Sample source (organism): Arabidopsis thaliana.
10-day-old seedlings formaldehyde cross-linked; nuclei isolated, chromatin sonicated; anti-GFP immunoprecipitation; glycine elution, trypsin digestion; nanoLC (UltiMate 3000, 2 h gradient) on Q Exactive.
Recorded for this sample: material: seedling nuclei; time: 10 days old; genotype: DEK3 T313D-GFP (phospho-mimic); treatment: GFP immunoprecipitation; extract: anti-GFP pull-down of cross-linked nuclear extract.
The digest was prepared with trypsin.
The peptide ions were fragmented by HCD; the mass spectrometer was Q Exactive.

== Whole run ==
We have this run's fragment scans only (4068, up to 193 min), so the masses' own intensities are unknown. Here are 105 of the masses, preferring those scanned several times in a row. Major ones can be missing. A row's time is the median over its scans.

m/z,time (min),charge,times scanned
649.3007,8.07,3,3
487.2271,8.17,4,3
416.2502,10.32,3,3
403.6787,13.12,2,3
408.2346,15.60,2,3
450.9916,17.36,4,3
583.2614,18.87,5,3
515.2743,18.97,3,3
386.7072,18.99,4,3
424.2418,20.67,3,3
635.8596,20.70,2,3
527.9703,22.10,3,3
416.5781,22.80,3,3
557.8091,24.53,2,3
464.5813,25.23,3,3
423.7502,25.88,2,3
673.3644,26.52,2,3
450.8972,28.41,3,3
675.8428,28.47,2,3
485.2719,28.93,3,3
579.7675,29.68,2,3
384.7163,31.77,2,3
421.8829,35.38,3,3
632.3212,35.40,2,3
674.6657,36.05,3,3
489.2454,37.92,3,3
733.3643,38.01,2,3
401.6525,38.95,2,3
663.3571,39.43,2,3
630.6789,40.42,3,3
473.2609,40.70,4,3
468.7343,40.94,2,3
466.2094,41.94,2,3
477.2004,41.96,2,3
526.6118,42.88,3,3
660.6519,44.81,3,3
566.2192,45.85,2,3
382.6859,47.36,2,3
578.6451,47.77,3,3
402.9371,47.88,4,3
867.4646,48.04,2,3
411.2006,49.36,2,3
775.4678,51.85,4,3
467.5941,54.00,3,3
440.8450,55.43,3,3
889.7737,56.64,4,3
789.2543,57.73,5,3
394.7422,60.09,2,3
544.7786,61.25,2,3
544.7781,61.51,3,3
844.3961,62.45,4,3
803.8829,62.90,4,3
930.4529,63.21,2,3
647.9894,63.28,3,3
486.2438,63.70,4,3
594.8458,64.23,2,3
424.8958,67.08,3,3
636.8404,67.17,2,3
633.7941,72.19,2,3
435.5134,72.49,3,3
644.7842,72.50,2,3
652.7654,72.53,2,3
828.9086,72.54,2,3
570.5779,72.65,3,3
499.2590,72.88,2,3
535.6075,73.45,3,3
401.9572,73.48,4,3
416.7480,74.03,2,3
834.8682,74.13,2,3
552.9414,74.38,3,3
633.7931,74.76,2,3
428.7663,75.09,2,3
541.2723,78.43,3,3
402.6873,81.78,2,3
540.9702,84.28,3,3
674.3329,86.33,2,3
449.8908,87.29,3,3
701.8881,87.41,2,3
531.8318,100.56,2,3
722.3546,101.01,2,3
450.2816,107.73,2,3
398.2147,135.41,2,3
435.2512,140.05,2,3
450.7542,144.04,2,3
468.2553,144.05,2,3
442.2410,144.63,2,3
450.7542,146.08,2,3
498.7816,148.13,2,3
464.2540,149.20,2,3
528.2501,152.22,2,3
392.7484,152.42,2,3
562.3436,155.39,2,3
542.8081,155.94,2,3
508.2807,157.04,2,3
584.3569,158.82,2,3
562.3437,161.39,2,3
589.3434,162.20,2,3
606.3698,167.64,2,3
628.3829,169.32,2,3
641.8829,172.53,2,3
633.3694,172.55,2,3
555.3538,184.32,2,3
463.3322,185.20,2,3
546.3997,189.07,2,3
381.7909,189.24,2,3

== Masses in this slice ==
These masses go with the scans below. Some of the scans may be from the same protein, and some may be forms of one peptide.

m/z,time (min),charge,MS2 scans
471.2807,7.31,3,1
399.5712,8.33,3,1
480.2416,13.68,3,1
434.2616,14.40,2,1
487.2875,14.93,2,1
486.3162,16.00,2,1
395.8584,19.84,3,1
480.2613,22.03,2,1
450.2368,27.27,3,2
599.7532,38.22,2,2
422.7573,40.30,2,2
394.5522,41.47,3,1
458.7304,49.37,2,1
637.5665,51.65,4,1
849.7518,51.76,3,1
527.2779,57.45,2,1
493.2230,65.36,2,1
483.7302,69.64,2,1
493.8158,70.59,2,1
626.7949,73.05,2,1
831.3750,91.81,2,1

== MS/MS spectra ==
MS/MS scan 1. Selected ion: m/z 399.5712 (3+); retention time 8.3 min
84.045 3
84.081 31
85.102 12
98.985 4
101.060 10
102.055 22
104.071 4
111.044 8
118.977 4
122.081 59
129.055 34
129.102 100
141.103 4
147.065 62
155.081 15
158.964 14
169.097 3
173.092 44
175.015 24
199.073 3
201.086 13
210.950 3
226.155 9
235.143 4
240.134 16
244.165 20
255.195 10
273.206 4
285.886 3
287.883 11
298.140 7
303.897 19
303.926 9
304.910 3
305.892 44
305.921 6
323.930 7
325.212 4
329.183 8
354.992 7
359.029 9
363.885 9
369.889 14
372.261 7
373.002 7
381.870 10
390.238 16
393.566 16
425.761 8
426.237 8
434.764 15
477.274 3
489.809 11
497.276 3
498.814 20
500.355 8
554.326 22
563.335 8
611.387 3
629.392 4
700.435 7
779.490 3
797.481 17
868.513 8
Candidate: AEKAPAEKKPK - firm, 99%
Protein: Histone H2B.6 (H2B, O23629) (or a close relative)
Ion assignments:
84.045 3 imm E-H2O
84.081 31 imm K-NH3
85.102 12 ?
98.985 4 ?
101.060 10 ?
102.055 22 imm E
104.071 4 ?
111.044 8 ?
118.977 4 ?
122.081 59 ?
129.055 34 ?
129.102 100 y1-H2O
141.103 4 ?
147.065 62 ?
155.081 15 ?
158.964 14 ?
169.097 3 ?
173.092 44 a2
175.015 24 ?
199.073 3 ?
201.086 13 b2
210.950 3 ?
226.155 9 y2-H2O
235.143 4 ?
240.134 16 b5-H2O²⁺
244.165 20 y2
255.195 10 ?
273.206 4 ?
285.886 3 ?
287.883 11 ?
298.140 7 int. PAE
303.897 19 ?
303.926 9 ?
304.910 3 ?
305.892 44 ?
305.921 6 ?
323.930 7 ?
325.212 4 ?
329.183 8 b3
354.992 7 ?
359.029 9 ?
363.885 9 ?
369.889 14 ?
372.261 7 y3
373.002 7 ?
381.870 10 ?
390.238 16 y7-H2O²⁺
393.566 16 prec-H2O³⁺
425.761 8 y8-H2O²⁺
426.237 8 int. EKAP
434.764 15 y8²⁺
477.274 3 b9²⁺
489.809 11 y9-H2O²⁺
497.276 3 b5
498.814 20 y9²⁺
500.355 8 y4
554.326 22 y10-H2O²⁺
563.335 8 y10²⁺
611.387 3 y5-H2O
629.392 4 y5
700.435 7 y6
779.490 3 y7-H2O
797.481 17 y7
868.513 8 y8

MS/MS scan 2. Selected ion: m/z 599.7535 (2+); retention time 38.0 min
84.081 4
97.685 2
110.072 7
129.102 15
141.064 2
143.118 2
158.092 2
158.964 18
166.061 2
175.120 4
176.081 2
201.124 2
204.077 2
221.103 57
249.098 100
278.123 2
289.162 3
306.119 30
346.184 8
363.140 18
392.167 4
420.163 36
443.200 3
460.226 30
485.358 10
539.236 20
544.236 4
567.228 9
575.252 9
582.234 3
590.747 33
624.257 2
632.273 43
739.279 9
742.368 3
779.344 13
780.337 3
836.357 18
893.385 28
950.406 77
Candidate: unidentified

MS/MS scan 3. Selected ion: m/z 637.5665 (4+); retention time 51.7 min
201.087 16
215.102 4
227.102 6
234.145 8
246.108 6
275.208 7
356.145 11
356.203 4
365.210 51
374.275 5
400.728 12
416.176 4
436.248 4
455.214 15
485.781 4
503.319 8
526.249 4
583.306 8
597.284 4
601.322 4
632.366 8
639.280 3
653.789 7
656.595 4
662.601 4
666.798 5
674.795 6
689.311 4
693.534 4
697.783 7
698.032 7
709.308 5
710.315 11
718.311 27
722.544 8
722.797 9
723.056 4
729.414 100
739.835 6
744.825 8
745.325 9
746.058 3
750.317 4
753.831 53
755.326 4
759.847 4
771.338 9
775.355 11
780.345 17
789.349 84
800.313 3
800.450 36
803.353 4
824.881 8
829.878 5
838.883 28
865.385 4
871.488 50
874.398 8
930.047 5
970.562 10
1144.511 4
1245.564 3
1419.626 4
Candidate: SASSTKKDGEEGEEAAVAAPEEVKK - firm, 99%
Protein: Small ribosomal subunit protein eS8z (RPS8A, Q93VG5)
Ion assignments:
201.087 16 int. EA
215.102 4 ?
227.102 6 int. PE
234.145 8 ?
246.108 6 b3
275.208 7 y2
356.145 11 int. PEE
356.203 4 y6-H2O²⁺
365.210 51 y6²⁺
374.275 5 y3
400.728 12 y7²⁺
416.176 4 b5-H2O
436.248 4 y8²⁺
455.214 15 int. PEEV
485.781 4 y9²⁺
503.319 8 y4
526.249 4 ?
583.306 8 int. PEEVK
597.284 4 ?
601.322 4 ?
632.366 8 y5
639.280 3 ?
653.789 7 b13²⁺
656.595 4 ?
662.601 4 ?
666.798 5 ?
674.795 6 ?
689.311 4 ?
693.534 4 ?
697.783 7 ?
698.032 7 ?
709.308 5 b14-H2O²⁺
710.315 11 ?
718.311 27 b14²⁺
722.544 8 ?
722.797 9 ?
723.056 4 ?
729.414 100 y6
739.835 6 ?
744.825 8 b15-H2O²⁺
745.325 9 b15-H2O²⁺ isotope
746.058 3 ?
750.317 4 ?
753.831 53 b15²⁺
755.326 4 ?
759.847 4 ?
771.338 9 ?
775.355 11 ?
780.345 17 b16-H2O²⁺
789.349 84 b16²⁺
800.313 3 ?
800.450 36 y7
803.353 4 ?
824.881 8 ?
829.878 5 b17-H2O²⁺
838.883 28 b17²⁺
865.385 4 ?
871.488 50 y8
874.398 8 b18²⁺
930.047 5 ?
970.562 10 y9
1144.511 4 ?
1245.564 3 ?
1419.626 4 ?

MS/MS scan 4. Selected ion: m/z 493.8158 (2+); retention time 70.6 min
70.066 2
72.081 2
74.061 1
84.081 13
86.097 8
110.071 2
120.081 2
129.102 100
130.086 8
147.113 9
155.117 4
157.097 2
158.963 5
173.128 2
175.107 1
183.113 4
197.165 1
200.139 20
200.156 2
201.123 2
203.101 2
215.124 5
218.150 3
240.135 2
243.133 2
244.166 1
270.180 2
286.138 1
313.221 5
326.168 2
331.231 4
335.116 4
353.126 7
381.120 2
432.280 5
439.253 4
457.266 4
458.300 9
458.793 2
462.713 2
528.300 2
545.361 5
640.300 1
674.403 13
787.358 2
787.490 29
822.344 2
Candidate: AKIEITLAK - firm, 99%
Protein: Alba DNA/RNA-binding protein (IRP5, Q9LP53)
Ion assignments:
70.066 2 ?
72.081 2 ?
74.061 1 imm T
84.081 13 imm K-NH3
86.097 8 imm L/I
110.071 2 ?
120.081 2 ?
129.102 100 y1-H2O
130.086 8 y1-NH3
147.113 9 y1
155.117 4 ?
157.097 2 ?
158.963 5 ?
173.128 2 ?
175.107 1 ?
183.113 4 b2-NH3
197.165 1 ?
200.139 20 b2
200.156 2 ?
201.123 2 y2-NH3
203.101 2 ?
215.124 5 ?
218.150 3 y2
240.135 2 ?
243.133 2 int. IE
244.166 1 ?
270.180 2 ?
286.138 1 ?
313.221 5 b3
326.168 2 ?
331.231 4 y3
335.116 4 ?
353.126 7 ?
381.120 2 ?
432.280 5 y4
439.253 4 ?
457.266 4 int. IEIT
458.300 9 y8²⁺
458.793 2 ?
462.713 2 ?
528.300 2 ?
545.361 5 y5
640.300 1 ?
674.403 13 y6
787.358 2 ?
787.490 29 y7
822.344 2 ?

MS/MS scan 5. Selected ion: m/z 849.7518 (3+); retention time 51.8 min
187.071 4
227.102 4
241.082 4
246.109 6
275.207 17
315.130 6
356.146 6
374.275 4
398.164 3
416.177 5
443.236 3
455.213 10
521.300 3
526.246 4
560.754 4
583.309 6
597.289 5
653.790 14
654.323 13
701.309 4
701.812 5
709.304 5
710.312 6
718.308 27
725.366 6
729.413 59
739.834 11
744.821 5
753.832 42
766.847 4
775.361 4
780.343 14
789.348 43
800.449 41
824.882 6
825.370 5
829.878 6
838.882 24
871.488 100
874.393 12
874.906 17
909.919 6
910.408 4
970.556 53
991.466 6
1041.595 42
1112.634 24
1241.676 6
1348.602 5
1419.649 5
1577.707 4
The same neutral mass as scan 3, at another charge and at about the same time. Recurring here: that scan's b17²⁺, b18²⁺, y2, y3, y6, y7, y8 and y9.
Candidate: SASSTKKDGEEGEEAAVAAPEEVKK - firm, 99%
Protein: Small ribosomal subunit protein eS8z (RPS8A, Q93VG5)
Ion assignments:
187.071 4 int. GE
227.102 4 int. PE
241.082 4 ?
246.109 6 b3
275.207 17 y2
315.130 6 b4-H2O
356.146 6 int. PEE
374.275 4 y3
398.164 3 ?
416.177 5 b5-H2O
443.236 3 ?
455.213 10 int. PEEV
521.300 3 y10²⁺
526.246 4 ?
560.754 4 b11²⁺
583.309 6 int. PEEVK
597.289 5 ?
653.790 14 b13²⁺
654.323 13 ?
701.309 4 ?
701.812 5 ?
709.304 5 b14-H2O²⁺
710.312 6 ?
718.308 27 b14²⁺
725.366 6 ?
729.413 59 y6
739.834 11 ?
744.821 5 b15-H2O²⁺
753.832 42 b15²⁺
766.847 4 ?
775.361 4 ?
780.343 14 b16-H2O²⁺
789.348 43 b16²⁺
800.449 41 y7
824.882 6 ?
825.370 5 ?
829.878 6 b17-H2O²⁺
838.882 24 b17²⁺
871.488 100 y8
874.393 12 b18²⁺
874.906 17 ?
909.919 6 b19²⁺
910.408 4 ?
970.556 53 y9
991.466 6 b10
1041.595 42 y10
1112.634 24 y11
1241.676 6 y12
1348.602 5 ?
1419.649 5 ?
1577.707 4 b16

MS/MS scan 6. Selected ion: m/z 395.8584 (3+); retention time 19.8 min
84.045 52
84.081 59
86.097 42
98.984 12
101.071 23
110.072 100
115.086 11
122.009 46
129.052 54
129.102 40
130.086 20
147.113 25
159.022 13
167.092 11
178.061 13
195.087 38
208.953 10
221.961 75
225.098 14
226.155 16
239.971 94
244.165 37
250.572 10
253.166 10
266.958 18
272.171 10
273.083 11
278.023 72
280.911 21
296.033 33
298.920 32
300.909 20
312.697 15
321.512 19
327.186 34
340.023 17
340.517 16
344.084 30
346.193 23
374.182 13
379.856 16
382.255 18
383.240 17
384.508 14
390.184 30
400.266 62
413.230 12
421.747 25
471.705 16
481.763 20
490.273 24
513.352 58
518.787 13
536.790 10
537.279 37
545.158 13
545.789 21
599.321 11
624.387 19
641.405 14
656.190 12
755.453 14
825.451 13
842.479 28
Candidate: C[+45.9877]GHSNQLRPK - good, 90%
Protein: Ubiquitin-ribosomal protein eL40z fusion protein (RPL40A, B9DHA6)
Ion assignments:
84.045 52 imm Q-NH3
84.081 59 imm K-NH3
86.097 42 imm L/I
98.984 12 ?
101.071 23 imm Q
110.072 100 imm H
115.086 11 ?
122.009 46 a1
129.052 54 ?
129.102 40 y1-H2O
130.086 20 y1-NH3
147.113 25 y1
159.022 13 ?
167.092 11 int. GH-CO
178.061 13 ?
195.087 38 int. GH
208.953 10 ?
221.961 75 ?
225.098 14 int. HS
226.155 16 y2-H2O
239.971 94 ?
244.165 37 y2
250.572 10 ?
253.166 10 ?
266.958 18 ?
272.171 10 ?
273.083 11 b5²⁺
278.023 72 ?
280.911 21 ?
296.033 33 ?
298.920 32 ?
300.909 20 ?
312.697 15 y5-NH3²⁺
321.512 19 ?
327.186 34 y8³⁺
340.023 17 ?
340.517 16 ?
344.084 30 b3
346.193 23 y9³⁺
374.182 13 ?
379.856 16 ?
382.255 18 y3-H2O
383.240 17 y3-NH3
384.508 14 ?
390.184 30 prec-NH3³⁺
400.266 62 y3
413.230 12 y7-NH3²⁺
421.747 25 y7²⁺
471.705 16 b8²⁺
481.763 20 y8-NH3²⁺
490.273 24 y8²⁺
513.352 58 y4
518.787 13 y9²⁺
536.790 10 ?
537.279 37 ?
545.158 13 b5
545.789 21 ?
599.321 11 ?
624.387 19 y5-NH3
641.405 14 y5
656.190 12 b6-NH3
755.453 14 y6
825.451 13 y7-NH3
842.479 28 y7

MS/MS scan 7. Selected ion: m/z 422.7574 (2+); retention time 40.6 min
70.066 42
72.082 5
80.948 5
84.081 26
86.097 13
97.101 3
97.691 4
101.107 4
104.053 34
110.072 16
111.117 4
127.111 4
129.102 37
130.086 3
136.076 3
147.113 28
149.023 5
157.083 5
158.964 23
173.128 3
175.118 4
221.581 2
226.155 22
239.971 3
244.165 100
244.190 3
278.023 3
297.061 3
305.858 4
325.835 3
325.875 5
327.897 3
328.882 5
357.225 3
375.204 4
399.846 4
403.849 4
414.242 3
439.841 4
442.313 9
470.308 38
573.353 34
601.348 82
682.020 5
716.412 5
Candidate: RVTIMPK - fair, 80%; else something else - speculative, 20%
Protein: Histone H3.3 (HTR4, P59169) (or a close relative), if the peptide is right
Ion assignments:
70.066 42 imm P
72.082 5 imm V
80.948 5 ?
84.081 26 imm K-NH3
86.097 13 imm L/I
97.101 3 ?
97.691 4 ?
101.107 4 imm K
104.053 34 imm M
110.072 16 ?
111.117 4 ?
127.111 4 ?
129.102 37 y1-H2O
130.086 3 y1-NH3
136.076 3 ?
147.113 28 y1
149.023 5 ?
157.083 5 ?
158.964 23 ?
173.128 3 ?
175.118 4 ?
221.581 2 ?
226.155 22 y2-H2O
239.971 3 ?
244.165 100 y2
244.190 3 ?
278.023 3 ?
297.061 3 ?
305.858 4 ?
325.835 3 ?
325.875 5 ?
327.897 3 ?
328.882 5 ?
357.225 3 b3
375.204 4 y3
399.846 4 ?
403.849 4 ?
414.242 3 prec-NH3²⁺
439.841 4 ?
442.313 9 a4
470.308 38 b4
573.353 34 a5
601.348 82 b5
682.020 5 ?
716.412 5 ?

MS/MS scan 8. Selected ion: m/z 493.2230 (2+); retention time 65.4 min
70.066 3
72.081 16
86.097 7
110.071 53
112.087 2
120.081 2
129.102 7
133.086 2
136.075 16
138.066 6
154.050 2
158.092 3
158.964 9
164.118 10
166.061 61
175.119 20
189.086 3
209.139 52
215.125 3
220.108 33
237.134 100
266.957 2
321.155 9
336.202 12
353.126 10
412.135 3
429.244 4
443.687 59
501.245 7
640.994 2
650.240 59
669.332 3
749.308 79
Candidate: VHVC[+45.9877]YYR - good, 90%
Protein: Small ribosomal subunit protein uS4z (RPS9B, Q9LXG1)
Ion assignments:
70.066 3 ?
72.081 16 imm V
86.097 7 ?
110.071 53 imm H
112.087 2 imm R-NH3
120.081 2 ?
129.102 7 ?
133.086 2 ?
136.075 16 imm Y
138.066 6 ?
154.050 2 ?
158.092 3 y1-NH3
158.964 9 ?
164.118 10 ?
166.061 61 ?
175.119 20 y1
189.086 3 ?
209.139 52 a2
215.125 3 ?
220.108 33 ?
237.134 100 b2
266.957 2 ?
321.155 9 y2-NH3
336.202 12 b3
353.126 10 ?
412.135 3 int. VC[+45.9877]Y
429.244 4 ?
443.687 59 y6²⁺
501.245 7 y3
640.994 2 ?
650.240 59 y4
669.332 3 ?
749.308 79 y5

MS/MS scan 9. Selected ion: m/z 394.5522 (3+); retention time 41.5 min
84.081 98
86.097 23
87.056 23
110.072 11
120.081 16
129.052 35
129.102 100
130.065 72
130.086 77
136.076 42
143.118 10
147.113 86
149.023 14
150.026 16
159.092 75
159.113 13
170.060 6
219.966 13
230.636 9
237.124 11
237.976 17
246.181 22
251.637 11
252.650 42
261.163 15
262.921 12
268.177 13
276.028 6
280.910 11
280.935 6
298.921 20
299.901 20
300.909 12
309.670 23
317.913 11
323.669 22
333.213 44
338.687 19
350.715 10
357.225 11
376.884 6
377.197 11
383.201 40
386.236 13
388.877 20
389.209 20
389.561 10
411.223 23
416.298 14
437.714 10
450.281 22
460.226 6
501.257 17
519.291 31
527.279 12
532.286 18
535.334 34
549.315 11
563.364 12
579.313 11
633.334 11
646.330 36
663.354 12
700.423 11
Candidate: KRTYNWSVK - firm, 99%
Protein: Large ribosomal subunit protein eL37y (RPL37B, Q43292) (or a close relative)
Ion assignments:
84.081 98 imm K-NH3
86.097 23 ?
87.056 23 imm N
110.072 11 ?
120.081 16 ?
129.052 35 ?
129.102 100 y1-H2O
130.065 72 ?
130.086 77 y1-NH3
136.076 42 imm Y
143.118 10 ?
147.113 86 y1
149.023 14 ?
150.026 16 ?
159.092 75 imm W
159.113 13 ?
170.060 6 ?
219.966 13 ?
230.636 9 ?
237.124 11 ?
237.976 17 ?
246.181 22 y2
251.637 11 y4-NH3²⁺
252.650 42 ?
261.163 15 ?
262.921 12 ?
268.177 13 b2-NH3
276.028 6 ?
280.910 11 ?
280.935 6 ?
298.921 20 ?
299.901 20 ?
300.909 12 ?
309.670 23 ?
317.913 11 ?
323.669 22 b5-NH3²⁺
333.213 44 y3
338.687 19 ?
350.715 10 ?
357.225 11 ?
376.884 6 ?
377.197 11 ?
383.201 40 ?
386.236 13 ?
388.877 20 prec-NH3³⁺
389.209 20 prec-NH3³⁺ isotope
389.561 10 ?
411.223 23 ?
416.298 14 ?
437.714 10 ?
450.281 22 ?
460.226 6 b7-NH3²⁺
501.257 17 ?
519.291 31 y4
527.279 12 y8²⁺
532.286 18 b4-NH3
535.334 34 ?
549.315 11 b4
563.364 12 ?
579.313 11 ?
633.334 11 y5
646.330 36 b5-NH3
663.354 12 b5
700.423 11 ?

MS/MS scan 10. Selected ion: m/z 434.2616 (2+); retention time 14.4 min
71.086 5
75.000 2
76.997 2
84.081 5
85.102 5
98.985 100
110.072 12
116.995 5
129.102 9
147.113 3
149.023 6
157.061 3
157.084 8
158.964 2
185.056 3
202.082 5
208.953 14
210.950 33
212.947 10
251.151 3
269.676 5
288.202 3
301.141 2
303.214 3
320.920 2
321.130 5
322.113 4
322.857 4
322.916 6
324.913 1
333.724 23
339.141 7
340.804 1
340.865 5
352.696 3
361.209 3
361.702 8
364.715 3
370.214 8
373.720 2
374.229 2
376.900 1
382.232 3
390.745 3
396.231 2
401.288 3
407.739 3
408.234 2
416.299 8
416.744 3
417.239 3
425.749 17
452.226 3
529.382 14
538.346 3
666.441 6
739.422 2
Candidate: SNHLLRK - firm, 99%
Protein: Small ribosomal subunit protein eS8z (RPS8A, Q93VG5)
Ion assignments:
71.086 5 ?
75.000 2 ?
76.997 2 ?
84.081 5 imm K-NH3
85.102 5 ?
98.985 100 ?
110.072 12 imm H
116.995 5 ?
129.102 9 y1-H2O
147.113 3 y1
149.023 6 ?
157.061 3 ?
157.084 8 ?
158.964 2 ?
185.056 3 b2-NH3
202.082 5 b2
208.953 14 ?
210.950 33 ?
212.947 10 ?
251.151 3 ?
269.676 5 ?
288.202 3 ?
301.141 2 ?
303.214 3 y2
320.920 2 ?
321.130 5 b3-H2O
322.113 4 b3-NH3
322.857 4 ?
322.916 6 ?
324.913 1 ?
333.724 23 y5²⁺
339.141 7 b3
340.804 1 ?
340.865 5 ?
352.696 3 b6-NH3²⁺
361.209 3 b6²⁺
361.702 8 ?
364.715 3 ?
370.214 8 ?
373.720 2 ?
374.229 2 ?
376.900 1 ?
382.232 3 y6-NH3²⁺
390.745 3 y6²⁺
396.231 2 ?
401.288 3 ?
407.739 3 ?
408.234 2 ?
416.299 8 y3
416.744 3 ?
417.239 3 ?
425.749 17 prec-NH3²⁺
452.226 3 b4
529.382 14 y4
538.346 3 ?
666.441 6 y5
739.422 2 ?

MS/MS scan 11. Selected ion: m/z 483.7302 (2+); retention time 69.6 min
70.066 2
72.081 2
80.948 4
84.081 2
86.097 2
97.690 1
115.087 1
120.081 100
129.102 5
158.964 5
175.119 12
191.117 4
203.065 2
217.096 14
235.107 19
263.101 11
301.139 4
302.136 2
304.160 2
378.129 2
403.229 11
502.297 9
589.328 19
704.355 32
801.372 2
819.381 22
Candidate: FDDSVVER - firm, 99%
Protein: PWWP domain-containing protein 3 (PDP3, Q9FNE4)
Ion assignments:
70.066 2 ?
72.081 2 imm V
80.948 4 ?
84.081 2 ?
86.097 2 ?
97.690 1 ?
115.087 1 ?
120.081 100 imm F
129.102 5 ?
158.964 5 ?
175.119 12 y1
191.117 4 ?
203.065 2 int. DS
217.096 14 ?
235.107 19 a2
263.101 11 b2
301.139 4 ?
302.136 2 int. DSV
304.160 2 y2
378.129 2 b3
403.229 11 y3
502.297 9 y4
589.328 19 y5
704.355 32 y6
801.372 2 y7-H2O
819.381 22 y7

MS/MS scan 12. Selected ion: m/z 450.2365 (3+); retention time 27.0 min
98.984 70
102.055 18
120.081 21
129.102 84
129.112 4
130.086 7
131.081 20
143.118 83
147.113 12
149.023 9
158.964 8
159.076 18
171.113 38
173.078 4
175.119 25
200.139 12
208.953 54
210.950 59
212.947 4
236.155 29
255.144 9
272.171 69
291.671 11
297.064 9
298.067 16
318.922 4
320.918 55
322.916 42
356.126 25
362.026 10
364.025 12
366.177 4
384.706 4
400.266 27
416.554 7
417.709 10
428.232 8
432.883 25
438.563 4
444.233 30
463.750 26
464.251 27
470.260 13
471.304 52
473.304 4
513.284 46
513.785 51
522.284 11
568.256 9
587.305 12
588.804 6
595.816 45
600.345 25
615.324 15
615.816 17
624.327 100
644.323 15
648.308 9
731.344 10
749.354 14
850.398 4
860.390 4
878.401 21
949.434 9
Candidate: TGFREGTEAKPR - firm, 99%
Protein: Large ribosomal subunit protein eL37y (RPL37B, Q43292) (or a close relative)
Ion assignments:
98.984 70 ?
102.055 18 imm E
120.081 21 imm F
129.102 84 ?
129.112 4 imm R
130.086 7 ?
131.081 20 a2
143.118 83 ?
147.113 12 ?
149.023 9 ?
158.964 8 ?
159.076 18 b2
171.113 38 ?
173.078 4 ?
175.119 25 y1
200.139 12 int. AK
208.953 54 ?
210.950 59 ?
212.947 4 ?
236.155 29 y4²⁺
255.144 9 y2-NH3
272.171 69 y2
291.671 11 y5-H2O²⁺
297.064 9 ?
298.067 16 ?
318.922 4 ?
320.918 55 ?
322.916 42 ?
356.126 25 ?
362.026 10 ?
364.025 12 ?
366.177 4 b7-H2O²⁺
384.706 4 ?
400.266 27 y3
416.554 7 y11³⁺
417.709 10 ?
428.232 8 ?
432.883 25 ?
438.563 4 ?
444.233 30 y8²⁺
463.750 26 ?
464.251 27 ?
470.260 13 ?
471.304 52 y4
473.304 4 ?
513.284 46 ?
513.785 51 ?
522.284 11 y9²⁺
568.256 9 ?
587.305 12 y10-NH3²⁺
588.804 6 ?
595.816 45 y10²⁺
600.345 25 y5
615.324 15 y11-H2O²⁺
615.816 17 y11-NH3²⁺
624.327 100 y11²⁺
644.323 15 ?
648.308 9 b6
731.344 10 b7-H2O
749.354 14 b7
850.398 4 a8
860.390 4 b8-H2O
878.401 21 b8
949.434 9 b9

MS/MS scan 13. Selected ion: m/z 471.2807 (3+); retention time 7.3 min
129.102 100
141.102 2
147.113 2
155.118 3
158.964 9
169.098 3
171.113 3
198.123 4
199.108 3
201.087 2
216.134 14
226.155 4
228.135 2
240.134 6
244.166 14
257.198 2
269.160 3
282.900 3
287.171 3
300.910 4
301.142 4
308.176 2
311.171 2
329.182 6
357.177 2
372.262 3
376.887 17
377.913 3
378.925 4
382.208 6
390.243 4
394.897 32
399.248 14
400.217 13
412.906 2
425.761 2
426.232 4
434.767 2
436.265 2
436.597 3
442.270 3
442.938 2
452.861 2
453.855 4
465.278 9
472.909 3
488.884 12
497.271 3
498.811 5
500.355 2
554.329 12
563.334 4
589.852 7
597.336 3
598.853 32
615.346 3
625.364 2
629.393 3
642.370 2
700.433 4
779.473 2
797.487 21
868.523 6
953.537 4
Against scan 1, this peptide measures about 215.13 Da heavier. Recurring here: that scan's y4, y5, y6, y7, y8, y8²⁺, y9²⁺ and y10²⁺.
Candidate: SKAEKAPAEKKPK - firm, 99%
Protein: Histone H2B.6 (H2B, O23629) (or a close relative)
Ion assignments:
129.102 100 y1-H2O
141.102 2 ?
147.113 2 y1
155.118 3 ?
158.964 9 ?
169.098 3 ?
171.113 3 ?
198.123 4 b2-H2O
199.108 3 b2-NH3
201.087 2 ?
216.134 14 b2
226.155 4 y2-H2O
228.135 2 ?
240.134 6 int. APA
244.166 14 y2
257.198 2 ?
269.160 3 b3-H2O
282.900 3 ?
287.171 3 b3
300.910 4 ?
301.142 4 ?
308.176 2 b6²⁺
311.171 2 int. KAE-H2O
329.182 6 int. KAE
357.177 2 ?
372.262 3 y3
376.887 17 ?
377.913 3 ?
378.925 4 ?
382.208 6 ?
390.243 4 y7-H2O²⁺
394.897 32 ?
399.248 14 y7²⁺
400.217 13 int. AEKA
412.906 2 ?
425.761 2 y8-H2O²⁺
426.232 4 int. EKAP
434.767 2 y8²⁺
436.265 2 ?
436.597 3 ?
442.270 3 y12³⁺
442.938 2 ?
452.861 2 ?
453.855 4 ?
465.278 9 prec-H2O³⁺
472.909 3 ?
488.884 12 ?
497.271 3 ?
498.811 5 y9²⁺
500.355 2 y4
554.329 12 y10-H2O²⁺
563.334 4 y10²⁺
589.852 7 y11-H2O²⁺
597.336 3 b6-H2O
598.853 32 y11²⁺
615.346 3 b6
625.364 2 ?
629.393 3 y5
642.370 2 ?
700.433 4 y6
779.473 2 y7-H2O
797.487 21 y7
868.523 6 y8
953.537 4 ?

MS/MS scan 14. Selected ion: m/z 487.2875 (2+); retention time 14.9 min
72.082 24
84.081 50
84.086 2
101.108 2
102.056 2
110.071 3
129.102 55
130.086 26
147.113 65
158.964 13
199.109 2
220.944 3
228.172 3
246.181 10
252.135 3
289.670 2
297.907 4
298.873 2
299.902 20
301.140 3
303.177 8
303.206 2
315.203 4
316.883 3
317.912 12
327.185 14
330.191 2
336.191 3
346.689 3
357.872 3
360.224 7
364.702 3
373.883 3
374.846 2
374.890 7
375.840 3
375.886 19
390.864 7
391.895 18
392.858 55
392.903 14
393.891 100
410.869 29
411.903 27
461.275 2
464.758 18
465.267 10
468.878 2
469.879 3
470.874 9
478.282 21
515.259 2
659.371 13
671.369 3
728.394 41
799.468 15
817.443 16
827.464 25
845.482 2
Candidate: (me2)-KSAPTTGGVK - tentative, 60%; else K(me2)SAPTTGGVK - speculative, 30%
Protein: Histone H3.3 (HTR4, P59169) (or a close relative)
Ion assignments, taking the likeliest candidate:
72.082 24 imm V
84.081 50 imm K-NH3
84.086 2 ?
101.108 2 imm K
102.056 2 ?
110.071 3 ?
129.102 55 y1-H2O
130.086 26 y1-NH3
147.113 65 y1
158.964 13 ?
199.109 2 ?
220.944 3 ?
228.172 3 y2-H2O
246.181 10 y2
252.135 3 ?
289.670 2 ?
297.907 4 ?
298.873 2 ?
299.902 20 ?
301.140 3 ?
303.177 8 ?
303.206 2 y3
315.203 4 b3
316.883 3 ?
317.912 12 ?
327.185 14 b7-H2O²⁺
330.191 2 y7²⁺
336.191 3 b7²⁺
346.689 3 ?
357.872 3 ?
360.224 7 y4
364.702 3 b8²⁺
373.883 3 ?
374.846 2 ?
374.890 7 ?
375.840 3 ?
375.886 19 ?
390.864 7 ?
391.895 18 ?
392.858 55 ?
392.903 14 ?
393.891 100 ?
410.869 29 ?
411.903 27 ?
461.275 2 y5
464.758 18 ?
465.267 10 ?
468.878 2 ?
469.879 3 ?
470.874 9 ?
478.282 21 prec-H2O²⁺
515.259 2 ?
659.371 13 y7
671.369 3 b7
728.394 41 b8
799.468 15 a9
817.443 16 y9
827.464 25 b9
845.482 2 ?

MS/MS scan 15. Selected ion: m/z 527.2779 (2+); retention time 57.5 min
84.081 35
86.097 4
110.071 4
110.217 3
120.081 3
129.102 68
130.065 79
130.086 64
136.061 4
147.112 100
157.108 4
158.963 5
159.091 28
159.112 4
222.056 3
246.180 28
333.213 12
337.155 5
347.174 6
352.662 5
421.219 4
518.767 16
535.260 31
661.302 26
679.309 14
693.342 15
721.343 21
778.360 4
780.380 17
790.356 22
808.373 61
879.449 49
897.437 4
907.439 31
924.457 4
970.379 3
Against scan 9, this peptide measures about 128.09 Da lighter. Recurring here: that scan's y1, y2 and y3. Shifted by that mass: that scan's b4 to 421.219 (b3 here), b5 to 535.260 (b4 here).
Candidate: RTYNWSVK - firm, 99%
Protein: Large ribosomal subunit protein eL37y (RPL37B, Q43292) (or a close relative)
Ion assignments:
84.081 35 imm K-NH3
86.097 4 ?
110.071 4 ?
110.217 3 ?
120.081 3 ?
129.102 68 y1-H2O
130.065 79 ?
130.086 64 y1-NH3
136.061 4 ?
147.112 100 y1
157.108 4 ?
158.963 5 ?
159.091 28 imm W
159.112 4 ?
222.056 3 ?
246.180 28 y2
333.213 12 y3
337.155 5 ?
347.174 6 ?
352.662 5 b5-NH3²⁺
421.219 4 b3
518.767 16 prec-NH3²⁺
535.260 31 b4
661.302 26 ?
679.309 14 ?
693.342 15 a5
721.343 21 b5
778.360 4 ?
780.380 17 a6
790.356 22 b6-H2O
808.373 61 b6
879.449 49 a7
897.437 4 y7
907.439 31 b7
924.457 4 ?
970.379 3 ?

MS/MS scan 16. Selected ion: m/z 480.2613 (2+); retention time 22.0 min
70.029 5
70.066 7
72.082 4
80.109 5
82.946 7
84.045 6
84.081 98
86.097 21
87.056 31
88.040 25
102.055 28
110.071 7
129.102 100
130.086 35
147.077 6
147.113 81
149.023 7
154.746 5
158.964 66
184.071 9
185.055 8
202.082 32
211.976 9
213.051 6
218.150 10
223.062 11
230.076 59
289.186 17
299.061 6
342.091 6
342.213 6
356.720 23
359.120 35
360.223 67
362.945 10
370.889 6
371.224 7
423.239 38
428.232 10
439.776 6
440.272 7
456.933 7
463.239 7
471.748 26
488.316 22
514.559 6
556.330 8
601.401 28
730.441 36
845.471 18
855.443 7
Candidate: NDELKAAAK - firm, 99%
Protein: Large ribosomal subunit protein eL21z/eL21y (RPL21A, Q43291)
Ion assignments:
70.029 5 ?
70.066 7 ?
72.082 4 ?
80.109 5 ?
82.946 7 ?
84.045 6 imm E-H2O
84.081 98 imm K-NH3
86.097 21 imm L/I
87.056 31 a1
88.040 25 imm D
102.055 28 imm E
110.071 7 ?
129.102 100 y1-H2O
130.086 35 y1-NH3
147.077 6 ?
147.113 81 y1
149.023 7 ?
154.746 5 ?
158.964 66 ?
184.071 9 ?
185.055 8 ?
202.082 32 a2
211.976 9 ?
213.051 6 b2-NH3
218.150 10 y2
223.062 11 ?
230.076 59 b2
289.186 17 y3
299.061 6 ?
342.091 6 b3-NH3
342.213 6 y4-H2O
356.720 23 y7-H2O²⁺
359.120 35 b3
360.223 67 y4
362.945 10 ?
370.889 6 ?
371.224 7 ?
423.239 38 y8²⁺
428.232 10 ?
439.776 6 ?
440.272 7 ?
456.933 7 ?
463.239 7 ?
471.748 26 prec-NH3²⁺
488.316 22 y5
514.559 6 ?
556.330 8 ?
601.401 28 y6
730.441 36 y7
845.471 18 y8
855.443 7 ?

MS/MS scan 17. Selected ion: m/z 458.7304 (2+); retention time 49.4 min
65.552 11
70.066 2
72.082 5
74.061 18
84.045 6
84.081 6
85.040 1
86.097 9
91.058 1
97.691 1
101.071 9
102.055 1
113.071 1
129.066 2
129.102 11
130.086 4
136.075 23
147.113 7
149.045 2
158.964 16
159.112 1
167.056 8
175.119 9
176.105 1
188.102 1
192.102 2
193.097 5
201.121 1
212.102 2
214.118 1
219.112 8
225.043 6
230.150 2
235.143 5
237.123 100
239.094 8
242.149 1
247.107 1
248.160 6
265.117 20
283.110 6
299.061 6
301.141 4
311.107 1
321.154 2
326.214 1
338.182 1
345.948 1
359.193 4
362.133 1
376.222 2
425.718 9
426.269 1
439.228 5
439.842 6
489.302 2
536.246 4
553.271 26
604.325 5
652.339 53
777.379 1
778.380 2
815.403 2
Candidate: TYVNTYR - firm, 99%
Protein: Small ribosomal subunit protein eS6z (RPS6A, O48549)
Ion assignments:
65.552 11 ?
70.066 2 ?
72.082 5 imm V
74.061 18 a1
84.045 6 ?
84.081 6 ?
85.040 1 ?
86.097 9 ?
91.058 1 ?
97.691 1 ?
101.071 9 ?
102.055 1 ?
113.071 1 ?
129.066 2 ?
129.102 11 ?
130.086 4 ?
136.075 23 imm Y
147.113 7 ?
149.045 2 ?
158.964 16 ?
159.112 1 ?
167.056 8 ?
175.119 9 y1
176.105 1 ?
188.102 1 ?
192.102 2 ?
193.097 5 ?
201.121 1 ?
212.102 2 ?
214.118 1 int. VN
219.112 8 ?
225.043 6 ?
230.150 2 ?
235.143 5 ?
237.123 100 a2
239.094 8 ?
242.149 1 ?
247.107 1 b2-H2O
248.160 6 ?
265.117 20 b2
283.110 6 ?
299.061 6 ?
301.141 4 ?
311.107 1 ?
321.154 2 y2-NH3
326.214 1 ?
338.182 1 y2
345.948 1 ?
359.193 4 ?
362.133 1 ?
376.222 2 ?
425.718 9 ?
426.269 1 ?
439.228 5 y3
439.842 6 ?
489.302 2 ?
536.246 4 y4-NH3
553.271 26 y4
604.325 5 ?
652.339 53 y5
777.379 1 ?
778.380 2 ?
815.403 2 y6

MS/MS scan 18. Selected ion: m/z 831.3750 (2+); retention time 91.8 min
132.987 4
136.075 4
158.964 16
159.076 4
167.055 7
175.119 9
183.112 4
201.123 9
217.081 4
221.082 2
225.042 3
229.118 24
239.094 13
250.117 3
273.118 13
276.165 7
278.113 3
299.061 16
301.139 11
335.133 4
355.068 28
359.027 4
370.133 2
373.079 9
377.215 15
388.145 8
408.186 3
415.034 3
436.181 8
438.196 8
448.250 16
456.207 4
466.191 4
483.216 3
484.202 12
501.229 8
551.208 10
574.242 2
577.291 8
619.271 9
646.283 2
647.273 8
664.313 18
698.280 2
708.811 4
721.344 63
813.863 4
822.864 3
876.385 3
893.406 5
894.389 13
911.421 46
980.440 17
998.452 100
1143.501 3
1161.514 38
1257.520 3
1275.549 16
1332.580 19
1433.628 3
Candidate: LDTGNYSW(kyn)GSEATTR - good, 90%
Protein: Small ribosomal subunit protein eS8z (RPS8A, Q93VG5)
Ion assignments:
132.987 4 ?
136.075 4 imm Y
158.964 16 ?
159.076 4 int. TG
167.055 7 ?
175.119 9 y1
183.112 4 ?
201.123 9 a2
217.081 4 int. DT
221.082 2 ?
225.042 3 ?
229.118 24 b2
239.094 13 ?
250.117 3 int. NY-CO
273.118 13 int. TGN
276.165 7 y2
278.113 3 int. NY
299.061 16 ?
301.139 11 ?
335.133 4 int. GNY
355.068 28 ?
359.027 4 ?
370.133 2 ?
373.079 9 ?
377.215 15 y3
388.145 8 int. DTGN
408.186 3 ?
415.034 3 ?
436.181 8 int. TGNY
438.196 8 ?
448.250 16 y4
456.207 4 ?
466.191 4 ?
483.216 3 b5-H2O
484.202 12 b5-NH3
501.229 8 b5
551.208 10 ?
574.242 2 ?
577.291 8 y5
619.271 9 ?
646.283 2 b6-H2O
647.273 8 b6-NH3
664.313 18 ?
698.280 2 ?
708.811 4 y13-NH3²⁺
721.344 63 y7
813.863 4 ?
822.864 3 prec-NH3²⁺
876.385 3 ?
893.406 5 y8-H2O
894.389 13 y8-NH3
911.421 46 y8
980.440 17 y9-H2O
998.452 100 y9
1143.501 3 y10-H2O
1161.514 38 y10
1257.520 3 ?
1275.549 16 y11
1332.580 19 y12
1433.628 3 y13

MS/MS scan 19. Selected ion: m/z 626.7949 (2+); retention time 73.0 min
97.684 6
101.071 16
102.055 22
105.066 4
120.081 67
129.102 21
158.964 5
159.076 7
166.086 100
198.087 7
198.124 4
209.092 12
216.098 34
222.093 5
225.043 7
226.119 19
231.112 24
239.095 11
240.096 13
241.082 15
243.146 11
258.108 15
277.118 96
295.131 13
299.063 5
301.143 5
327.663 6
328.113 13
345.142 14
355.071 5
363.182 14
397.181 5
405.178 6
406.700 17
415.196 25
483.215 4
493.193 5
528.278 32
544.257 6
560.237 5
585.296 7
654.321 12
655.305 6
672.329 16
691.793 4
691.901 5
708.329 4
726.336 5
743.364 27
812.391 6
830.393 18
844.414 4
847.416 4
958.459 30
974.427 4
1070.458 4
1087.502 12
Candidate: NKGDIGSASQEF - firm, 99%
Protein: Probable histone H2AXa (At1g08880, O04848) (or a close relative)
Ion assignments:
97.684 6 ?
101.071 16 imm Q
102.055 22 imm E
105.066 4 ?
120.081 67 imm F
129.102 21 ?
158.964 5 ?
159.076 7 int. SA
166.086 100 y1
198.087 7 int. SQ-H2O
198.124 4 ?
209.092 12 ?
216.098 34 int. SQ
222.093 5 ?
225.043 7 ?
226.119 19 b2-NH3
231.112 24 ?
239.095 11 ?
240.096 13 int. QE-H2O
241.082 15 ?
243.146 11 b2
258.108 15 int. QE
277.118 96 y2-H2O
295.131 13 y2
299.063 5 ?
301.143 5 ?
327.663 6 b7-H2O²⁺
328.113 13 ?
345.142 14 int. SQE
355.071 5 ?
363.182 14 b8-H2O²⁺
397.181 5 b4-H2O
405.178 6 y3-H2O
406.700 17 b9-H2O²⁺
415.196 25 b4
483.215 4 ?
493.193 5 y4-NH3
528.278 32 b5
544.257 6 b11²⁺
560.237 5 ?
585.296 7 b6
654.321 12 b7-H2O
655.305 6 b7-NH3
672.329 16 b7
691.793 4 ?
691.901 5 ?
708.329 4 ?
726.336 5 b8-NH3
743.364 27 b8
812.391 6 b9-H2O
830.393 18 b9
844.414 4 ?
847.416 4 ?
958.459 30 b10
974.427 4 ?
1070.458 4 b11-NH3
1087.502 12 b11

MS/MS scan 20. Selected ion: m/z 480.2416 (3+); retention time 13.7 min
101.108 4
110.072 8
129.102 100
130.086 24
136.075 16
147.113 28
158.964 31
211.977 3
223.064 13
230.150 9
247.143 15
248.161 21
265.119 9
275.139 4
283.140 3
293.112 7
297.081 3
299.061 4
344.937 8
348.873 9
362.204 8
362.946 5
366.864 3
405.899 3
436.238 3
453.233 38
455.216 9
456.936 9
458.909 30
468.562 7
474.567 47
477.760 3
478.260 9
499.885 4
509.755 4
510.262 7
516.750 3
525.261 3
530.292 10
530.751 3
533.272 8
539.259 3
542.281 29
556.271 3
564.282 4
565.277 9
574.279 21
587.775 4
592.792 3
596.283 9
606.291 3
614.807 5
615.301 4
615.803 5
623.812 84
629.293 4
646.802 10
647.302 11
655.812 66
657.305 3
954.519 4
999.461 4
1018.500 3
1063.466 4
Candidate: KYEM(ox)GRQPANTK - firm, 99%
Protein: Small ribosomal subunit protein eS8z (RPS8A, Q93VG5)
Ion assignments:
101.108 4 a1
110.072 8 ?
129.102 100 y1-H2O
130.086 24 y1-NH3
136.075 16 imm Y
147.113 28 y1
158.964 31 ?
211.977 3 ?
223.064 13 ?
230.150 9 y2-H2O
247.143 15 ?
248.161 21 y2
265.119 9 ?
275.139 4 b2-NH3
283.140 3 int. PAN
293.112 7 ?
297.081 3 ?
299.061 4 ?
344.937 8 ?
348.873 9 ?
362.204 8 y3
362.946 5 ?
366.864 3 ?
405.899 3 ?
436.238 3 y8²⁺
453.233 38 ?
455.216 9 b7²⁺
456.936 9 ?
458.909 30 prec-CH4SO³⁺
468.562 7 ?
474.567 47 prec-NH3³⁺
477.760 3 y9-CH4SO²⁺
478.260 9 ?
499.885 4 ?
509.755 4 y9²⁺
510.262 7 ?
516.750 3 ?
525.261 3 ?
530.292 10 y5
530.751 3 b9-NH3²⁺
533.272 8 ?
539.259 3 b9²⁺
542.281 29 y10-CH4SO²⁺
556.271 3 ?
564.282 4 ?
565.277 9 y10-H2O²⁺
574.279 21 y10²⁺
587.775 4 b10-NH3²⁺
592.792 3 ?
596.283 9 b10²⁺
606.291 3 ?
614.807 5 ?
615.301 4 ?
615.803 5 ?
623.812 84 y11-CH4SO²⁺
629.293 4 ?
646.802 10 b11²⁺
647.302 11 y11-NH3²⁺
655.812 66 y11²⁺
657.305 3 ?
954.519 4 ?
999.461 4 ?
1018.500 3 y9
1063.466 4 ?

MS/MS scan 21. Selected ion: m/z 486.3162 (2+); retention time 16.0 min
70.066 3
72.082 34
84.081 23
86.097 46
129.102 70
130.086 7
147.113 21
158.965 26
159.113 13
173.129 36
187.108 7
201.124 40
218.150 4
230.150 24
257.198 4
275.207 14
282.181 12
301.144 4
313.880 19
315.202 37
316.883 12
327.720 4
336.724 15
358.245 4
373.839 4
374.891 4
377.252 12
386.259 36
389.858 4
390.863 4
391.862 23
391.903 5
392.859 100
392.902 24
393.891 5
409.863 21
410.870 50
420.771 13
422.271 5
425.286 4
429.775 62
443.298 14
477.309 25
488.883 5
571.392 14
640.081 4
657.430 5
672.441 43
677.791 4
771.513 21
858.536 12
Candidate: LSVTKKPAK - firm, 99%
Protein: High mobility group B protein 3 (HMGB3, P93047) (or a close relative)
Ion assignments:
70.066 3 imm P
72.082 34 imm V
84.081 23 imm K-NH3
86.097 46 imm L/I
129.102 70 y1-H2O
130.086 7 y1-NH3
147.113 21 y1
158.965 26 ?
159.113 13 int. SV-CO
173.129 36 a2
187.108 7 int. SV
201.124 40 b2
218.150 4 y2
230.150 24 int. TK
257.198 4 int. KK
275.207 14 ?
282.181 12 b3-H2O
301.144 4 ?
313.880 19 ?
315.202 37 y3
316.883 12 ?
327.720 4 y6-H2O²⁺
336.724 15 y6²⁺
358.245 4 int. TKK
373.839 4 ?
374.891 4 ?
377.252 12 y7-H2O²⁺
386.259 36 y7²⁺
389.858 4 ?
390.863 4 ?
391.862 23 ?
391.903 5 ?
392.859 100 ?
392.902 24 ?
393.891 5 ?
409.863 21 ?
410.870 50 ?
420.771 13 y8-H2O²⁺
422.271 5 ?
425.286 4 y4-H2O
429.775 62 y8²⁺
443.298 14 y4
477.309 25 prec-H2O²⁺
488.883 5 ?
571.392 14 y5
640.081 4 ?
657.430 5 b6
672.441 43 y6
677.791 4 ?
771.513 21 y7
858.536 12 y8

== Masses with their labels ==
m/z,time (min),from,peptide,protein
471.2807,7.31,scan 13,SKAEKAPAEKKPK,H2B (or a close relative)
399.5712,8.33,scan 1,AEKAPAEKKPK,H2B (or a close relative)
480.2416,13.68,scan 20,KYEM(ox)GRQPANTK,RPS8A
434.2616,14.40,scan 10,SNHLLRK,RPS8A
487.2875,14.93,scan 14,(me2)-KSAPTTGGVK (site uncertain),HTR4 (or a close relative)
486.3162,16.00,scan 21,LSVTKKPAK,HMGB3 (or a close relative)
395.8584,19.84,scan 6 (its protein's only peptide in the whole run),C[+45.9877]GHSNQLRPK,RPL40A (rests on one peptide)
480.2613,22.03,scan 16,NDELKAAAK,RPL21A
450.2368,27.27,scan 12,TGFREGTEAKPR,RPL37B (or a close relative)
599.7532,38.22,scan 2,unlabelled,-
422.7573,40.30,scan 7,RVTIMPK (uncertain),"HTR4 (or a close relative), if the peptide is right"
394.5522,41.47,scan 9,KRTYNWSVK,RPL37B (or a close relative)
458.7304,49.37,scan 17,TYVNTYR,RPS6A
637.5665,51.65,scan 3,SASSTKKDGEEGEEAAVAAPEEVKK,RPS8A
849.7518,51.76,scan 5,SASSTKKDGEEGEEAAVAAPEEVKK,RPS8A
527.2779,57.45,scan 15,RTYNWSVK,RPL37B (or a close relative)
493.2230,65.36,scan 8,VHVC[+45.9877]YYR,RPS9B
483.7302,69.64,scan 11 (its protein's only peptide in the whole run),FDDSVVER,PDP3 (rests on one peptide)
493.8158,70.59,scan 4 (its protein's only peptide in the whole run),AKIEITLAK,IRP5 (rests on one peptide)
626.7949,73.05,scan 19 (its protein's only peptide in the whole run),NKGDIGSASQEF,At1g08880 (or a close relative) (rests on one peptide)
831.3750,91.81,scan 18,LDTGNYSW(kyn)GSEATTR,RPS8A

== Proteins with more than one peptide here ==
- Scans 1 and 13: 2 peptides of Histone H2B.6 (H2B, O23629). These scans cover residues 24-36 of its 150 residues. Each could also come from a close relative.
- Scans 3, 5, 10, 18 and 20: 4 peptides of Small ribosomal subunit protein eS8z (RPS8A, Q93VG5). These scans cover residues 26-37, 61-75 and 128-159 of its 222 residues.
- Scans 9, 12 and 15: 3 peptides of Large ribosomal subunit protein eL37y (RPL37B, Q43292). These scans cover residues 44-52 and 76-87 of its 95 residues. Each could also come from a close relative.